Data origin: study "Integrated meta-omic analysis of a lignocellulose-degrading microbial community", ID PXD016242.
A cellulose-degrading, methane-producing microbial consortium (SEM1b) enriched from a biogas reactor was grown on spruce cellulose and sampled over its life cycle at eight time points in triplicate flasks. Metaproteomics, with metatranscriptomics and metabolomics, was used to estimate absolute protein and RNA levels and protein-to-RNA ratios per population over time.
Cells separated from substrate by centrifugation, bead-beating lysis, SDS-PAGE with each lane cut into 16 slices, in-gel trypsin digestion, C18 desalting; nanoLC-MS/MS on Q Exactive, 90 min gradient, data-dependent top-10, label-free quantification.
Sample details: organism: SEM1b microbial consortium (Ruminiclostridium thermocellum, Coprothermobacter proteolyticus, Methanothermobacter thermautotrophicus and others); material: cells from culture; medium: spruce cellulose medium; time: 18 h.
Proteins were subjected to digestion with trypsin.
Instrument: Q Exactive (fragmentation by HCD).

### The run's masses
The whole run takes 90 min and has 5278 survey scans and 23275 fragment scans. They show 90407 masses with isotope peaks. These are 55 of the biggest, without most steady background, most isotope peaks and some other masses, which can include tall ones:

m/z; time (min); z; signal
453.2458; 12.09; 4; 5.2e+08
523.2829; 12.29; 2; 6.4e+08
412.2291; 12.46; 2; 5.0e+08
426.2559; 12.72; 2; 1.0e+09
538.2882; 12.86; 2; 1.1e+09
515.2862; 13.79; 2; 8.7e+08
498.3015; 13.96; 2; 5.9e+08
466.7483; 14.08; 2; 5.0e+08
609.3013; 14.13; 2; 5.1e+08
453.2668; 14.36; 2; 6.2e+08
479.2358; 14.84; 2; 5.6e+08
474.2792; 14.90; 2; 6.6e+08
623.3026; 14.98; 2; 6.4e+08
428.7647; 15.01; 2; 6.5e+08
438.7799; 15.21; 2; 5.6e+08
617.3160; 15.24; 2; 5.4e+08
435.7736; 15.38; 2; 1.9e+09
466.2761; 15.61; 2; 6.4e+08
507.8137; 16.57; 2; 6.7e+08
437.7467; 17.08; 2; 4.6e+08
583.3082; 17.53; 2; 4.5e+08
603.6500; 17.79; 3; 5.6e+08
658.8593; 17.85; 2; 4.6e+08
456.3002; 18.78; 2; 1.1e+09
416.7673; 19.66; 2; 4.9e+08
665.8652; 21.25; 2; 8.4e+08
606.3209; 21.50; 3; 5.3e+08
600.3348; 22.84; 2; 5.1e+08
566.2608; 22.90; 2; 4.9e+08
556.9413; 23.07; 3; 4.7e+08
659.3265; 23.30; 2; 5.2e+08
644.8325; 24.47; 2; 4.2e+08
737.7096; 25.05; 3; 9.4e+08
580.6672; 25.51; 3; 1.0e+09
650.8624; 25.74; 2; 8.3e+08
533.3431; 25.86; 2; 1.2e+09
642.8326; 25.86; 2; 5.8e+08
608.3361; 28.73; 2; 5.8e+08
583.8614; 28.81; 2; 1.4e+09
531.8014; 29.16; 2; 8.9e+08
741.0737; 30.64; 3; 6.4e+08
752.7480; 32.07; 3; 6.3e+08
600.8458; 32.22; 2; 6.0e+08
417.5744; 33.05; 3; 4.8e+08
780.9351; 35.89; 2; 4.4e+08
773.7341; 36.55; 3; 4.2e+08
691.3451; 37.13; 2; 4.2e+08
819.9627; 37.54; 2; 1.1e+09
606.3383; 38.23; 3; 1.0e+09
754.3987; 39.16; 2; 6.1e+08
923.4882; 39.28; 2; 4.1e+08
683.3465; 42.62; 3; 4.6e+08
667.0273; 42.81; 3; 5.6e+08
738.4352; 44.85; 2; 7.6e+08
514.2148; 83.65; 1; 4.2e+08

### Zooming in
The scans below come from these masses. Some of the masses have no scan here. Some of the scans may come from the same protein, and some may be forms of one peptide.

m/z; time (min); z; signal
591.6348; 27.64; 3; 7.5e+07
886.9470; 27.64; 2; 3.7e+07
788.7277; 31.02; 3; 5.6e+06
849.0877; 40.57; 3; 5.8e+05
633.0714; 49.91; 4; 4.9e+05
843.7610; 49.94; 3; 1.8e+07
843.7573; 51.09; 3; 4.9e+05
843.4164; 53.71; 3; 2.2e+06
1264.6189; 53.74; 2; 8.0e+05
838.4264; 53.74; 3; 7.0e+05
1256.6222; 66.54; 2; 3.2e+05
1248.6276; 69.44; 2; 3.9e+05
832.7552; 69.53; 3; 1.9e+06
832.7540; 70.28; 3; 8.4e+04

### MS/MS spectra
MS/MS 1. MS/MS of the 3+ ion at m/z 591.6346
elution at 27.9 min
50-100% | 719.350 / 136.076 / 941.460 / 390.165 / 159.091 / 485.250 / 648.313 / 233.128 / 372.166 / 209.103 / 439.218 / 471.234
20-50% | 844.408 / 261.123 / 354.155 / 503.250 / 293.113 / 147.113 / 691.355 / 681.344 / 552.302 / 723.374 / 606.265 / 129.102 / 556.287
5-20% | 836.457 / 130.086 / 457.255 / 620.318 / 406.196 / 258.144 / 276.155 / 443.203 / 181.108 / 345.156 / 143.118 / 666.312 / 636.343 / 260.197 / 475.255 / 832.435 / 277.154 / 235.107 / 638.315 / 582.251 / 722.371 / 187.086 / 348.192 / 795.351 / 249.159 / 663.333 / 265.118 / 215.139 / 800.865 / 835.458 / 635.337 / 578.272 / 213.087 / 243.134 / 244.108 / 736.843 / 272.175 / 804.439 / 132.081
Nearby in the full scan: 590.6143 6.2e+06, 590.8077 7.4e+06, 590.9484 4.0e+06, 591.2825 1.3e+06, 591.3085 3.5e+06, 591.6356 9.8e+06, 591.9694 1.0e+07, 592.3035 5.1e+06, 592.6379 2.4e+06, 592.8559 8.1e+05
Call: HAYIYALPYEIYEK - 99%
Protein: Acetate kinase (ackA, O52594, Acetivibrio thermocellus)
Assignments: 719.350 (b6); 136.076 (imm(Y)); 941.460 (y7); 390.165 (int PYE); 485.250 (b4); 648.313 (b5); 233.128 (int PY-CO); 372.166 (b3); 209.103 (b2); 439.218 (y3); 471.234 (y7^2); 844.408 (y6); 261.123 (int PY); 354.155 (b3-H2O); 503.250 (int LPYE); 293.113 (int YE); 147.113 (y1); 691.355 (a6); 681.344 (y5); 552.302 (y4); 129.102 (y1-H2O); 130.086 (y1-NH3); 457.255 (a4); 620.318 (a5); 406.196 (int YEI); 258.144 (y2-H2O); 276.155 (y2); 181.108 (a2); 666.312 (int PYEIY); 832.435 (b7); 277.154 (int YI); 235.107 (int AY); 348.192 (int AYI); 795.351 (int PYEIYE); 249.159 (int YI-CO); 663.333 (y5-H2O); 265.118 (int YE-CO); 215.139 (int EI-CO); 243.134 (int EI); 804.439 (a7)

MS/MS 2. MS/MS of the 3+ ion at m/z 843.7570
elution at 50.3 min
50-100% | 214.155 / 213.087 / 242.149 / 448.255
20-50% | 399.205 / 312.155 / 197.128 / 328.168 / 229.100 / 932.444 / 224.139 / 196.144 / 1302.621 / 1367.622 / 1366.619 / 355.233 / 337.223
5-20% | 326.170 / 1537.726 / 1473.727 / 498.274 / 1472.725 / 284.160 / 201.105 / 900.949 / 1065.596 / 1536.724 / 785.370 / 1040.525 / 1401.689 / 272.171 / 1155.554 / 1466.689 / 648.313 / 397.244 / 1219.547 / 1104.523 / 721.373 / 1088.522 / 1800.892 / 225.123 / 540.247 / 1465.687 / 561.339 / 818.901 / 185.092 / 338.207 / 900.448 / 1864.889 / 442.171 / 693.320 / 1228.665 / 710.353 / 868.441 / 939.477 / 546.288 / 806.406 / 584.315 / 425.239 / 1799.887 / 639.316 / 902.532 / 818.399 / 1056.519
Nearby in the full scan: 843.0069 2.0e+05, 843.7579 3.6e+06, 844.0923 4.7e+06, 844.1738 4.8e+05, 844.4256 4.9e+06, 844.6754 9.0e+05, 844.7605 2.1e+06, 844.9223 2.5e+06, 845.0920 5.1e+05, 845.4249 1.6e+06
Call: QILPDVPMVAVFDTAFHQTM[Oxidation]PR - 99%
Protein: Acetate kinase (ackA, O52594, Acetivibrio thermocellus)
Assignments: 214.155 (a2); 242.149 (b2); 399.205 (int PMVA); 312.155 (int PDV); 328.168 (int VPM); 932.444 (y7); 224.139 (b2-H2O); 1302.621 (y11-CH4SO); 1367.622 (y11 M+1); 1366.619 (y11); 355.233 (b3); 337.223 (b3-H2O); 326.170 (int LPD); 1537.726 (y13 M+1); 1473.727 (y13-CH4SO M+1); 498.274 (int PMVAV); 1472.725 (y13-CH4SO); 1536.724 (y13); 785.370 (y6); 1040.525 (y9-CH4SO); 1401.689 (y12-CH4SO); 272.171 (y2); 1155.554 (y10-CH4SO); 1466.689 (y12 M+1); 648.313 (y5); 1219.547 (y10); 1104.523 (y9); 721.373 (y6-CH4SO); 1800.892 (y16-CH4SO M+1); 225.123 (b2-NH3); 540.247 (int PDVPM); 1465.687 (y12); 818.901 (y14^2 M+1); 338.207 (b3-NH3); 868.441 (y7-CH4SO); 939.477 (y8-CH4SO); 584.315 (y5-CH4SO); 425.239 (int LPDV); 1799.887 (y16-CH4SO); 639.316 (int PDVPMV); 818.399 (y14^2)

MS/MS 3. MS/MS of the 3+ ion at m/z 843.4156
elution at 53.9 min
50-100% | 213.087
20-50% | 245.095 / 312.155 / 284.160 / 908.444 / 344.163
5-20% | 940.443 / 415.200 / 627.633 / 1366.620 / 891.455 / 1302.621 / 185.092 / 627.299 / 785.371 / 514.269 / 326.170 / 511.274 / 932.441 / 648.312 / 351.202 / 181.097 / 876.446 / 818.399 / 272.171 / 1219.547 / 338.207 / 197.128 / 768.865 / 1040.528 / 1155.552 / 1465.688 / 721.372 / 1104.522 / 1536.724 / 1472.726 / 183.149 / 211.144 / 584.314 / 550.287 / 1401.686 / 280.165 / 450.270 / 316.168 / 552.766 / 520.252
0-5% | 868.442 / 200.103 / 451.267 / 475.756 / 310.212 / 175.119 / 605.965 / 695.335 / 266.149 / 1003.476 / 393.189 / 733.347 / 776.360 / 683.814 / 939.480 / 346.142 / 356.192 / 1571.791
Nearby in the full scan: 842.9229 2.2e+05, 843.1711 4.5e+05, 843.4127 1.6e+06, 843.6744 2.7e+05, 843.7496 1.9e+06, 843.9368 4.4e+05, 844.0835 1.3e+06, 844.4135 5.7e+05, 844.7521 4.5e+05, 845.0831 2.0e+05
Compared with scan 2, this peptide measures about 1.02 Da lighter. The peaks in common include scan 2's y6, y7, y9, y10, y11, y12, y13 and y14^2.
Call: [Gln->pyro-Glu]-QILPDVPM[Oxidation]VAVFDTAFHQTM[Oxidation]PR - 99%
Protein: Acetate kinase (ackA, O52594, Acetivibrio thermocellus)
Assignments: 312.155 (int PDV); 908.444 (y16-CH4SO^2); 344.163 (int VPM[Oxidation]); 940.443 (y16^2); 415.200 (int PM[Oxidation]VA); 1366.620 (y11); 1302.621 (y11-CH4SO); 785.371 (y6); 514.269 (int PM[Oxidation]VAV); 326.170 (int LPD); 932.441 (y7); 648.312 (y5); 818.399 (y14^2); 272.171 (y2); 1219.547 (y10); 338.207 (b3); 197.128 (a2); 768.865 (y13^2); 1040.528 (y9-CH4SO); 1155.552 (y10-CH4SO); 1465.688 (y12); 721.372 (y6-CH4SO); 1104.522 (y9); 1536.724 (y13); 1472.726 (y13-CH4SO); 584.314 (y5-CH4SO); 550.287 (b5); 1401.686 (y12-CH4SO); 552.766 (y9^2); 520.252 (y4); 868.442 (y7-CH4SO); 310.212 (a3); 175.119 (y1); 1003.476 (y8); 393.189 (y6^2); 733.347 (y12^2); 683.814 (y11^2); 939.480 (y8-CH4SO); 346.142 (int TM[Oxidation]P); 1571.791 (y14-CH4SO)

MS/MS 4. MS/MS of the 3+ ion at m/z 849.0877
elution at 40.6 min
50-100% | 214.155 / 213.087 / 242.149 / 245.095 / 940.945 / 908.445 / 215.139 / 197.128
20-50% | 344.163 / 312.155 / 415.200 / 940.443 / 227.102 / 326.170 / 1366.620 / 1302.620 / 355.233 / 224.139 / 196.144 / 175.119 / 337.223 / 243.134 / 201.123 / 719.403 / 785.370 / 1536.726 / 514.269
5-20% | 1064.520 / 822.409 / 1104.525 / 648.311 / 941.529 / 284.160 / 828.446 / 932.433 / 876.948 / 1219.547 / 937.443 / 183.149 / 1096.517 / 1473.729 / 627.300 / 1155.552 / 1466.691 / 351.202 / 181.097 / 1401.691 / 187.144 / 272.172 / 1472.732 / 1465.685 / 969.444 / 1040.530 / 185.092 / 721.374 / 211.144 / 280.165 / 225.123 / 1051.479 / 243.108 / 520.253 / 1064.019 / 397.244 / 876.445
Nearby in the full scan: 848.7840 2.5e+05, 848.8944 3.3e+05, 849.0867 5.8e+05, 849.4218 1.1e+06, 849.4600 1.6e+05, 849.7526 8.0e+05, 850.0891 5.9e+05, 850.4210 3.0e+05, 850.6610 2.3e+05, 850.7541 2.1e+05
Relative to scan 2, the neutral mass is about 15.99 Da heavier. The peaks in common include that scan's y5, y6, y7, y9, y10, y11, y12 and y13.
Call: QILPDVPM[Oxidation]VAVFDTAFHQTM[Oxidation]PR - 99%
Protein: Acetate kinase (ackA, O52594, Acetivibrio thermocellus)
Assignments: 214.155 (a2); 242.149 (b2); 940.945 (y16^2 M+1); 908.445 (y16-CH4SO^2); 344.163 (int VPM[Oxidation]); 312.155 (int PDV); 415.200 (int PM[Oxidation]VA); 940.443 (y16^2); 326.170 (int LPD); 1366.620 (y11); 1302.620 (y11-CH4SO); 355.233 (b3); 224.139 (b2-H2O); 175.119 (y1); 337.223 (b3-H2O); 785.370 (y6); 1536.726 (y13); 514.269 (int PM[Oxidation]VAV); 1064.520 (b19^2 M+1); 1104.525 (y9); 648.311 (y5); 932.433 (y7); 1219.547 (y10); 1473.729 (y13-CH4SO M+1); 1155.552 (y10-CH4SO); 1466.691 (y12 M+1); 1401.691 (y12-CH4SO); 272.172 (y2); 1472.732 (y13-CH4SO); 1465.685 (y12); 1040.530 (y9-CH4SO); 721.374 (y6-CH4SO); 225.123 (b2-NH3); 520.253 (y4); 1064.019 (b19^2)

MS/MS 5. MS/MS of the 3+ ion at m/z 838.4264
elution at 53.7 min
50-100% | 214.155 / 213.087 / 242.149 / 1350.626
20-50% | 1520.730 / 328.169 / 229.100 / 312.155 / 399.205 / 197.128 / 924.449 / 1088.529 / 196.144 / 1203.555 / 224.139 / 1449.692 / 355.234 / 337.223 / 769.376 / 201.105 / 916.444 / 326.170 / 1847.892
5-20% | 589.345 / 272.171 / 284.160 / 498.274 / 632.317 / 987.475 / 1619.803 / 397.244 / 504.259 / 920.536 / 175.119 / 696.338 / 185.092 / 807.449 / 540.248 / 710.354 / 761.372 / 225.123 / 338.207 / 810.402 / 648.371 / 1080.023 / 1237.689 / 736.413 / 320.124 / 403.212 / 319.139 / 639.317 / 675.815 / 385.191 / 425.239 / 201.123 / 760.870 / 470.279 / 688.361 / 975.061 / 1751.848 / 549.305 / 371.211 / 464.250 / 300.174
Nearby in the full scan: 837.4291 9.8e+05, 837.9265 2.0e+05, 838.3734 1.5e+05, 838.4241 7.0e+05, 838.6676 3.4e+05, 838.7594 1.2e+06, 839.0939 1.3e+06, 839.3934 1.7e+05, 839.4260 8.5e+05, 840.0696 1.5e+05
Relative to scan 2, the neutral mass is about 15.99 Da lighter. Recurring here: scan 2's b2, b3 and y2. Shifted by that mass: scan 2's y5 to 632.317, y6 to 769.376, y7 to 916.444, y9 to 1088.529, y10 to 1203.555.
Call: QILPDVPMVAVFDTAFHQTMPR - 99%
Protein: Acetate kinase (ackA, O52594, Acetivibrio thermocellus)
Assignments: 214.155 (a2); 213.087 (int PD); 242.149 (b2); 1350.626 (y11); 1520.730 (y13); 328.169 (int VPM); 229.100 (int PM); 312.155 (int PDV); 399.205 (int PMVA); 197.128 (int VP); 924.449 (y16^2); 1088.529 (y9); 1203.555 (y10); 224.139 (b2-H2O); 1449.692 (y12); 355.234 (b3); 337.223 (b3-H2O); 769.376 (y6); 201.105 (int PM-CO); 916.444 (y7); 326.170 (int LPD); 1847.892 (y16); 272.171 (y2); 498.274 (int PMVAV); 632.317 (y5); 987.475 (y8); 1619.803 (y14); 504.259 (y4); 175.119 (y1); 185.092 (int PD-CO); 540.248 (int PDVPM); 761.372 (y13^2 M+1); 225.123 (b2-NH3); 338.207 (b3-NH3); 810.402 (y14^2); 648.371 (b6-H2O); 1080.023 (y19^2); 403.212 (y3); 639.317 (int PDVPMV); 675.815 (y11^2); 385.191 (y6^2); 425.239 (int LPDV); 760.870 (y13^2); 549.305 (b5-H2O)

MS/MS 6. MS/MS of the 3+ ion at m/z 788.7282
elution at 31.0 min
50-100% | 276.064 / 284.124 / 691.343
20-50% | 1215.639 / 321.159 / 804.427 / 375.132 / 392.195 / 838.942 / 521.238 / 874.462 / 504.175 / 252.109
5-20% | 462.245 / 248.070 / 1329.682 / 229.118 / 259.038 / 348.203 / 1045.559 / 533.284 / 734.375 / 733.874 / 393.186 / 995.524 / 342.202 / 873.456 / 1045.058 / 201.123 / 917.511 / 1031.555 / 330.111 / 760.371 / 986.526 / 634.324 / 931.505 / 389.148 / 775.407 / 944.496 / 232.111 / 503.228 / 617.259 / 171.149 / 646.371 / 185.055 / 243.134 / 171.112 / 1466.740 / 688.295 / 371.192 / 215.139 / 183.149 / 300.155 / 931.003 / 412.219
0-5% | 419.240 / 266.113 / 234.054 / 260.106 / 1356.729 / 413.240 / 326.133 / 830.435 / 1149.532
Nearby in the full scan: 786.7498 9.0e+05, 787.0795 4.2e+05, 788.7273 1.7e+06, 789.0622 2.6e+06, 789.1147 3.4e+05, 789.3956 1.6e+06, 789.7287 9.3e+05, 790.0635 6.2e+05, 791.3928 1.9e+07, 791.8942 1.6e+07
Call: DC[Carbamidomethyl]VELAPLHNPSNIIGIEAC[Propionamide]K - 75%
Protein: Acetate kinase (ackA, O52594, Acetivibrio thermocellus), if the peptide is right
Assignments: 276.064 (b2); 691.343 (y6); 1215.639 (y11); 321.159 (y2); 804.427 (y7); 375.132 (b3); 392.195 (y3); 838.942 (y15^2); 521.238 (y4); 874.462 (y16^2); 504.175 (b4); 252.109 (int HN); 462.245 (int PLHN); 248.070 (a2); 1329.682 (y12); 229.118 (int VE); 348.203 (int PLH); 1045.559 (y19^2 M+1); 734.375 (y13^2 M+1); 733.874 (y13^2); 995.524 (y18^2); 342.202 (int VEL); 1045.058 (y19^2); 201.123 (int VE-CO); 917.511 (y8); 1031.555 (y9); 986.526 (y18-H2O^2); 634.324 (y5); 931.505 (y17^2 M+1); 389.148 (int C[Carbamidomethyl]VE); 232.111 (int C[Carbamidomethyl]V-CO); 503.228 (y4-H2O); 617.259 (b5); 243.134 (int EL); 171.112 (int IG); 1466.740 (y13); 688.295 (b6); 371.192 (int GIEA); 215.139 (int EL-CO); 300.155 (int GIE); 931.003 (y17^2); 412.219 (int PSNI); 419.240 (int APLH); 260.106 (int C[Carbamidomethyl]V); 413.240 (int VELA); 830.435 (y15-NH3^2); 1149.532 (b10)

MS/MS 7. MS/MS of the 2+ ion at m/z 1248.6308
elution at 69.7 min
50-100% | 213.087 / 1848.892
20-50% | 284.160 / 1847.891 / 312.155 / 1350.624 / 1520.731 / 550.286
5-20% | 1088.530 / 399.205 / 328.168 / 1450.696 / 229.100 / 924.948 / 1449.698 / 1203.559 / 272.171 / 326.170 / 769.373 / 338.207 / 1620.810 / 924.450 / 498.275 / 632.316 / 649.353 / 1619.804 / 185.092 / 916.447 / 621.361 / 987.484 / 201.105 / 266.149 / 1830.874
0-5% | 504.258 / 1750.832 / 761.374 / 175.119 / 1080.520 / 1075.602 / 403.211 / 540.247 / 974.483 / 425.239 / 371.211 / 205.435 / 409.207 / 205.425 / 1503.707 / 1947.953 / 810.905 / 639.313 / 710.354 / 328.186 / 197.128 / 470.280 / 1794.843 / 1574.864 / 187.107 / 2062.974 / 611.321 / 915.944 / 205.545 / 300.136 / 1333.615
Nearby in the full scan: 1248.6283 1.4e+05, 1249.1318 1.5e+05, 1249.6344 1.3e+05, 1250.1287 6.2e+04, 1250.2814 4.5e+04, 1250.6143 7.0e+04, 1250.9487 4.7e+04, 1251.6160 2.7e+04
Against scan 5, the neutral mass is about 17.01 Da lighter. Recurring here: that scan's y9, y10, y11, y12, y13, y14, y16 and y16^2.
Call: [Gln->pyro-Glu]-QILPDVPMVAVFDTAFHQTMPR - 99%
Protein: Acetate kinase (ackA, O52594, Acetivibrio thermocellus)
Assignments: 1848.892 (y16 M+1); 1847.891 (y16); 312.155 (int PDV); 1350.624 (y11); 1520.731 (y13); 550.286 (b5); 1088.530 (y9); 399.205 (int PMVA); 328.168 (int VPM); 1450.696 (y12 M+1); 924.948 (y16^2 M+1); 1449.698 (y12); 1203.559 (y10); 272.171 (y2); 326.170 (int LPD); 769.373 (y6); 338.207 (b3); 1620.810 (y14 M+1); 924.450 (y16^2); 498.275 (int PMVAV); 632.316 (y5); 649.353 (b6); 1619.804 (y14); 916.447 (y7); 621.361 (a6); 987.484 (y8); 1830.874 (y16-NH3); 504.258 (y4); 1750.832 (y15); 175.119 (y1); 403.211 (y3); 540.247 (int PDVPM); 425.239 (int LPDV); 409.207 (int PDVP); 1503.707 (y13-NH3); 639.313 (int PDVPMV); 197.128 (a2); 915.944 (y16-NH3^2)

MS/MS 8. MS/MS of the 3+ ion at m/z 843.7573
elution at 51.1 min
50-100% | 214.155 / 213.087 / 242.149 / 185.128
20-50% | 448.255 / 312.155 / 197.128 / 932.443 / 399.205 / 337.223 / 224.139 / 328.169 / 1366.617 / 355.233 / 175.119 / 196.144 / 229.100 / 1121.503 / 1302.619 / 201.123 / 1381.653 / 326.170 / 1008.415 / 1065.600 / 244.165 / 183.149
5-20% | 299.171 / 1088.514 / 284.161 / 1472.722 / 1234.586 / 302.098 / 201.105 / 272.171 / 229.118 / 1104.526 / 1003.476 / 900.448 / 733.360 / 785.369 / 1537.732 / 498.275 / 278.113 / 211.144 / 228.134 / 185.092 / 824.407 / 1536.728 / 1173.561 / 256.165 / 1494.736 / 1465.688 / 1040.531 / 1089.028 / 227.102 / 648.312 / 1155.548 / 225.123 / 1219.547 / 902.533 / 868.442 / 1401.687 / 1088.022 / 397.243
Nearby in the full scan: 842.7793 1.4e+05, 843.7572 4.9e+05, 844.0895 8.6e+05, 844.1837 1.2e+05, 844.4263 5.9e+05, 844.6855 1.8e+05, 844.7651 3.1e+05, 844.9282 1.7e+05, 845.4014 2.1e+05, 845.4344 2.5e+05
Same precursor as scan 2. Shared peaks include that scan's y5, y6, y7, y9, y10, y11, y12 and y13.
Call: QILPDVPMVAVFDTAFHQTM[Oxidation]PR - 99%
Protein: Acetate kinase (ackA, O52594, Acetivibrio thermocellus)
Assignments: 214.155 (a2); 242.149 (b2); 312.155 (int PDV); 932.443 (y7); 399.205 (int PMVA); 337.223 (b3-H2O); 224.139 (b2-H2O); 328.169 (int VPM); 1366.617 (y11); 355.233 (b3); 175.119 (y1); 1302.619 (y11-CH4SO); 326.170 (int LPD); 1472.722 (y13-CH4SO); 272.171 (y2); 1104.526 (y9); 1003.476 (y8); 785.369 (y6); 1537.732 (y13 M+1); 498.275 (int PMVAV); 1536.728 (y13); 1465.688 (y12); 1040.531 (y9-CH4SO); 648.312 (y5); 1155.548 (y10-CH4SO); 225.123 (b2-NH3); 1219.547 (y10); 868.442 (y7-CH4SO); 1401.687 (y12-CH4SO); 1088.022 (y19^2)

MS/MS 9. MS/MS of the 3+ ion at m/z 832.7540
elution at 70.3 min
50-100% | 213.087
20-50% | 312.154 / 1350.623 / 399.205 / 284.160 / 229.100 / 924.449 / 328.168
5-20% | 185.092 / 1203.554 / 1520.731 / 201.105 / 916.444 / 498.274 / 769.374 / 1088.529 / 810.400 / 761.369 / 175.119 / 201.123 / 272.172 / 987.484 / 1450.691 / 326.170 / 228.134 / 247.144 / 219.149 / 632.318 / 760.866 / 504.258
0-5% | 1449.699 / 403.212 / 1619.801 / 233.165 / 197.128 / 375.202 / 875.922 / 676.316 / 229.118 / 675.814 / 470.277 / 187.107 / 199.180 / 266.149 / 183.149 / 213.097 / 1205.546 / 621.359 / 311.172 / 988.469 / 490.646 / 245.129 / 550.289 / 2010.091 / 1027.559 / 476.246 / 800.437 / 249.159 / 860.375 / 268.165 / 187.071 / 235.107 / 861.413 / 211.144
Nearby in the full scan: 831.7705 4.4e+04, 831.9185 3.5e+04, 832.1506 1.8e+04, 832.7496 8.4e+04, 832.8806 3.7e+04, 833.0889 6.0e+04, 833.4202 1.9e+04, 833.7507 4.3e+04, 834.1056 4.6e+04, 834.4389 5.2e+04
Same neutral mass as scan 7, at another charge. Shared peaks include scan 7's y8, y9, y10, y11, y12, y13, y14 and y16^2.
Call: [Gln->pyro-Glu]-QILPDVPMVAVFDTAFHQTMPR - 99%
Protein: Acetate kinase (ackA, O52594, Acetivibrio thermocellus)
Assignments: 312.154 (int PDV); 1350.623 (y11); 399.205 (int PMVA); 924.449 (y16^2); 328.168 (int VPM); 1203.554 (y10); 1520.731 (y13); 916.444 (y7); 498.274 (int PMVAV); 769.374 (y6); 1088.529 (y9); 810.400 (y14^2); 761.369 (y13^2 M+1); 175.119 (y1); 272.172 (y2); 987.484 (y8); 326.170 (int LPD); 632.318 (y5); 760.866 (y13^2); 504.258 (y4); 1449.699 (y12); 403.212 (y3); 1619.801 (y14); 197.128 (a2); 875.922 (y15^2); 676.316 (y11^2 M+1); 675.814 (y11^2); 550.289 (b5)

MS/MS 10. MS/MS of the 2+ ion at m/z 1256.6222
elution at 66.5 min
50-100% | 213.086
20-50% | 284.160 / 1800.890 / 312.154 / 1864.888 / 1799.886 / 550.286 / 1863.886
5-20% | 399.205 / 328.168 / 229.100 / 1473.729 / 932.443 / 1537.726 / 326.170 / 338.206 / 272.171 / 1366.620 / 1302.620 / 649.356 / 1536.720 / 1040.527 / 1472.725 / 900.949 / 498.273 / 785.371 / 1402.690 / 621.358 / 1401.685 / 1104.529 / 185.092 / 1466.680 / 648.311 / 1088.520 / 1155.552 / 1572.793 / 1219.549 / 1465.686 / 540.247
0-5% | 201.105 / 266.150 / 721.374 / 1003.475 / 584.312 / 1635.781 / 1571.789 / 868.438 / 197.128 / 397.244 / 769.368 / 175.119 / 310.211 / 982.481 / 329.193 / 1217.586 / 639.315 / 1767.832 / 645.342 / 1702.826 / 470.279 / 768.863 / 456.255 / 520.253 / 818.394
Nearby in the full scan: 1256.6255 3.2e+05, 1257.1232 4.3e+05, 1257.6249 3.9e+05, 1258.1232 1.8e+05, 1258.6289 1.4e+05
Relative to scan 3, the neutral mass is about 16.00 Da lighter. The peaks in common include scan 3's y8, y9, y10, y11, y12, y13, y13^2 and y14^2.
Call: [Gln->pyro-Glu]-QILPDVPMVAVFDTAFHQTM[Oxidation]PR - 99%
Protein: Acetate kinase (ackA, O52594, Acetivibrio thermocellus)
Assignments: 1800.890 (y16-CH4SO M+1); 312.154 (int PDV); 1864.888 (y16 M+1); 1799.886 (y16-CH4SO); 550.286 (b5); 1863.886 (y16); 399.205 (int PMVA); 328.168 (int VPM); 1473.729 (y13-CH4SO M+1); 932.443 (y7); 1537.726 (y13 M+1); 326.170 (int LPD); 338.206 (b3); 272.171 (y2); 1366.620 (y11); 1302.620 (y11-CH4SO); 649.356 (b6); 1536.720 (y13); 1040.527 (y9-CH4SO); 1472.725 (y13-CH4SO); 498.273 (int PMVAV); 785.371 (y6); 1402.690 (y12-CH4SO M+1); 621.358 (a6); 1401.685 (y12-CH4SO); 1104.529 (y9); 1466.680 (y12 M+1); 648.311 (y5); 1155.552 (y10-CH4SO); 1572.793 (y14-CH4SO M+1); 1219.549 (y10); 1465.686 (y12); 540.247 (int PDVPM); 721.374 (y6-CH4SO); 1003.475 (y8); 584.312 (y5-CH4SO); 1635.781 (y14); 1571.789 (y14-CH4SO); 868.438 (y7-CH4SO); 197.128 (a2); 769.368 (y13^2 M+1); 175.119 (y1); 310.211 (a3); 639.315 (int PDVPMV); 645.342 (int PMVAVF); 1702.826 (y15-CH4SO); 768.863 (y13^2); 456.255 (y4-CH4SO); 520.253 (y4); 818.394 (y14^2)

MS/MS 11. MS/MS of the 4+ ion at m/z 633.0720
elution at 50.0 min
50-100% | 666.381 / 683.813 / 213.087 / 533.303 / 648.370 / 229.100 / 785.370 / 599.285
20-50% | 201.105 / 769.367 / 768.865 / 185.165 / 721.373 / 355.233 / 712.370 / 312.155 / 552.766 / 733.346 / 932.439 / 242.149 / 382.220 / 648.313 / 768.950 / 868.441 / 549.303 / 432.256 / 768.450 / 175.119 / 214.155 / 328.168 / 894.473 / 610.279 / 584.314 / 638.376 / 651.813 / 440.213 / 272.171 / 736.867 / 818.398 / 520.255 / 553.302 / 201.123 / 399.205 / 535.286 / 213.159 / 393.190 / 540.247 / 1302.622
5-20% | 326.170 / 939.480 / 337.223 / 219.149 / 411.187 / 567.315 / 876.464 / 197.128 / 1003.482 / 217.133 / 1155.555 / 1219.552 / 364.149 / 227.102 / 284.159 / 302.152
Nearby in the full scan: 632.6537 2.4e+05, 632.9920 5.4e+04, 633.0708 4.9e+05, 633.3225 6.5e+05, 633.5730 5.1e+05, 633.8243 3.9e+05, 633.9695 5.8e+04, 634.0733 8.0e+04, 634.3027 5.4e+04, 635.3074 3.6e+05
The same neutral mass as scan 8, in a different charge state. Shared peaks include that scan's b3, y1, y2, y5, y6, y7, y8 and y10.
Call: QILPDVPMVAVFDTAFHQTM[Oxidation]PR - 99%
Protein: Acetate kinase (ackA, O52594, Acetivibrio thermocellus)
Assignments: 666.381 (b6); 683.813 (y11^2); 213.087 (int PD); 648.370 (b6-H2O); 229.100 (int PM); 785.370 (y6); 201.105 (int PM-CO); 769.367 (y13^2 M+1); 768.865 (y13^2); 721.373 (y6-CH4SO); 355.233 (b3); 312.155 (int PDV); 552.766 (y9^2); 733.346 (y12^2); 932.439 (y7); 242.149 (b2); 648.313 (y5); 868.441 (y7-CH4SO); 549.303 (b5-H2O); 175.119 (y1); 214.155 (a2); 328.168 (int VPM); 894.473 (b8); 610.279 (y10^2); 584.314 (y5-CH4SO); 651.813 (y11-CH4SO^2); 272.171 (y2); 736.867 (y13-CH4SO^2); 818.398 (y14^2); 520.255 (y4); 399.205 (int PMVA); 393.190 (y6^2); 540.247 (int PDVPM); 1302.622 (y11-CH4SO); 326.170 (int LPD); 939.480 (y8-CH4SO); 337.223 (b3-H2O); 567.315 (b5); 876.464 (b8-H2O); 197.128 (int VP); 1003.482 (y8); 1155.555 (y10-CH4SO); 1219.552 (y10); 364.149 (int FDT); 302.152 (int MVA)

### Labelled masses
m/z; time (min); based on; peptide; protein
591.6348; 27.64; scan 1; HAYIYALPYEIYEK; ackA
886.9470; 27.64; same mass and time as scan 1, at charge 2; HAYIYALPYEIYEK; ackA
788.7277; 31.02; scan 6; DC[Carbamidomethyl]VELAPLHNPSNIIGIEAC[Propionamide]K (uncertain); ackA, if the peptide is right
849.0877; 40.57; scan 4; QILPDVPM[Oxidation]VAVFDTAFHQTM[Oxidation]PR; ackA
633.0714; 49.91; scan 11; QILPDVPMVAVFDTAFHQTM[Oxidation]PR; ackA
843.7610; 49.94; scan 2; QILPDVPMVAVFDTAFHQTM[Oxidation]PR; ackA
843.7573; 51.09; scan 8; QILPDVPMVAVFDTAFHQTM[Oxidation]PR; ackA
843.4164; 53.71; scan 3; [Gln->pyro-Glu]-QILPDVPM[Oxidation]VAVFDTAFHQTM[Oxidation]PR; ackA
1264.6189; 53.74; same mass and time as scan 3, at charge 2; [Gln->pyro-Glu]-QILPDVPM[Oxidation]VAVFDTAFHQTM[Oxidation]PR; ackA
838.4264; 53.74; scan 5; QILPDVPMVAVFDTAFHQTMPR; ackA
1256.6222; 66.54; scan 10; [Gln->pyro-Glu]-QILPDVPMVAVFDTAFHQTM[Oxidation]PR; ackA
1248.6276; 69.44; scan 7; [Gln->pyro-Glu]-QILPDVPMVAVFDTAFHQTMPR; ackA
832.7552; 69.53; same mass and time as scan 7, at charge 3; [Gln->pyro-Glu]-QILPDVPMVAVFDTAFHQTMPR; ackA
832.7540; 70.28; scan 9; [Gln->pyro-Glu]-QILPDVPMVAVFDTAFHQTMPR; ackA

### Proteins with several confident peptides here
- Scans 1, 2, 3, 4, 5, 7, 8, 9, 10 and 11: 2 peptides of Acetate kinase (ackA, O52594, Acetivibrio thermocellus). These scans cover residues 136-171 of its 399 residues. Scan 6 may belong here too.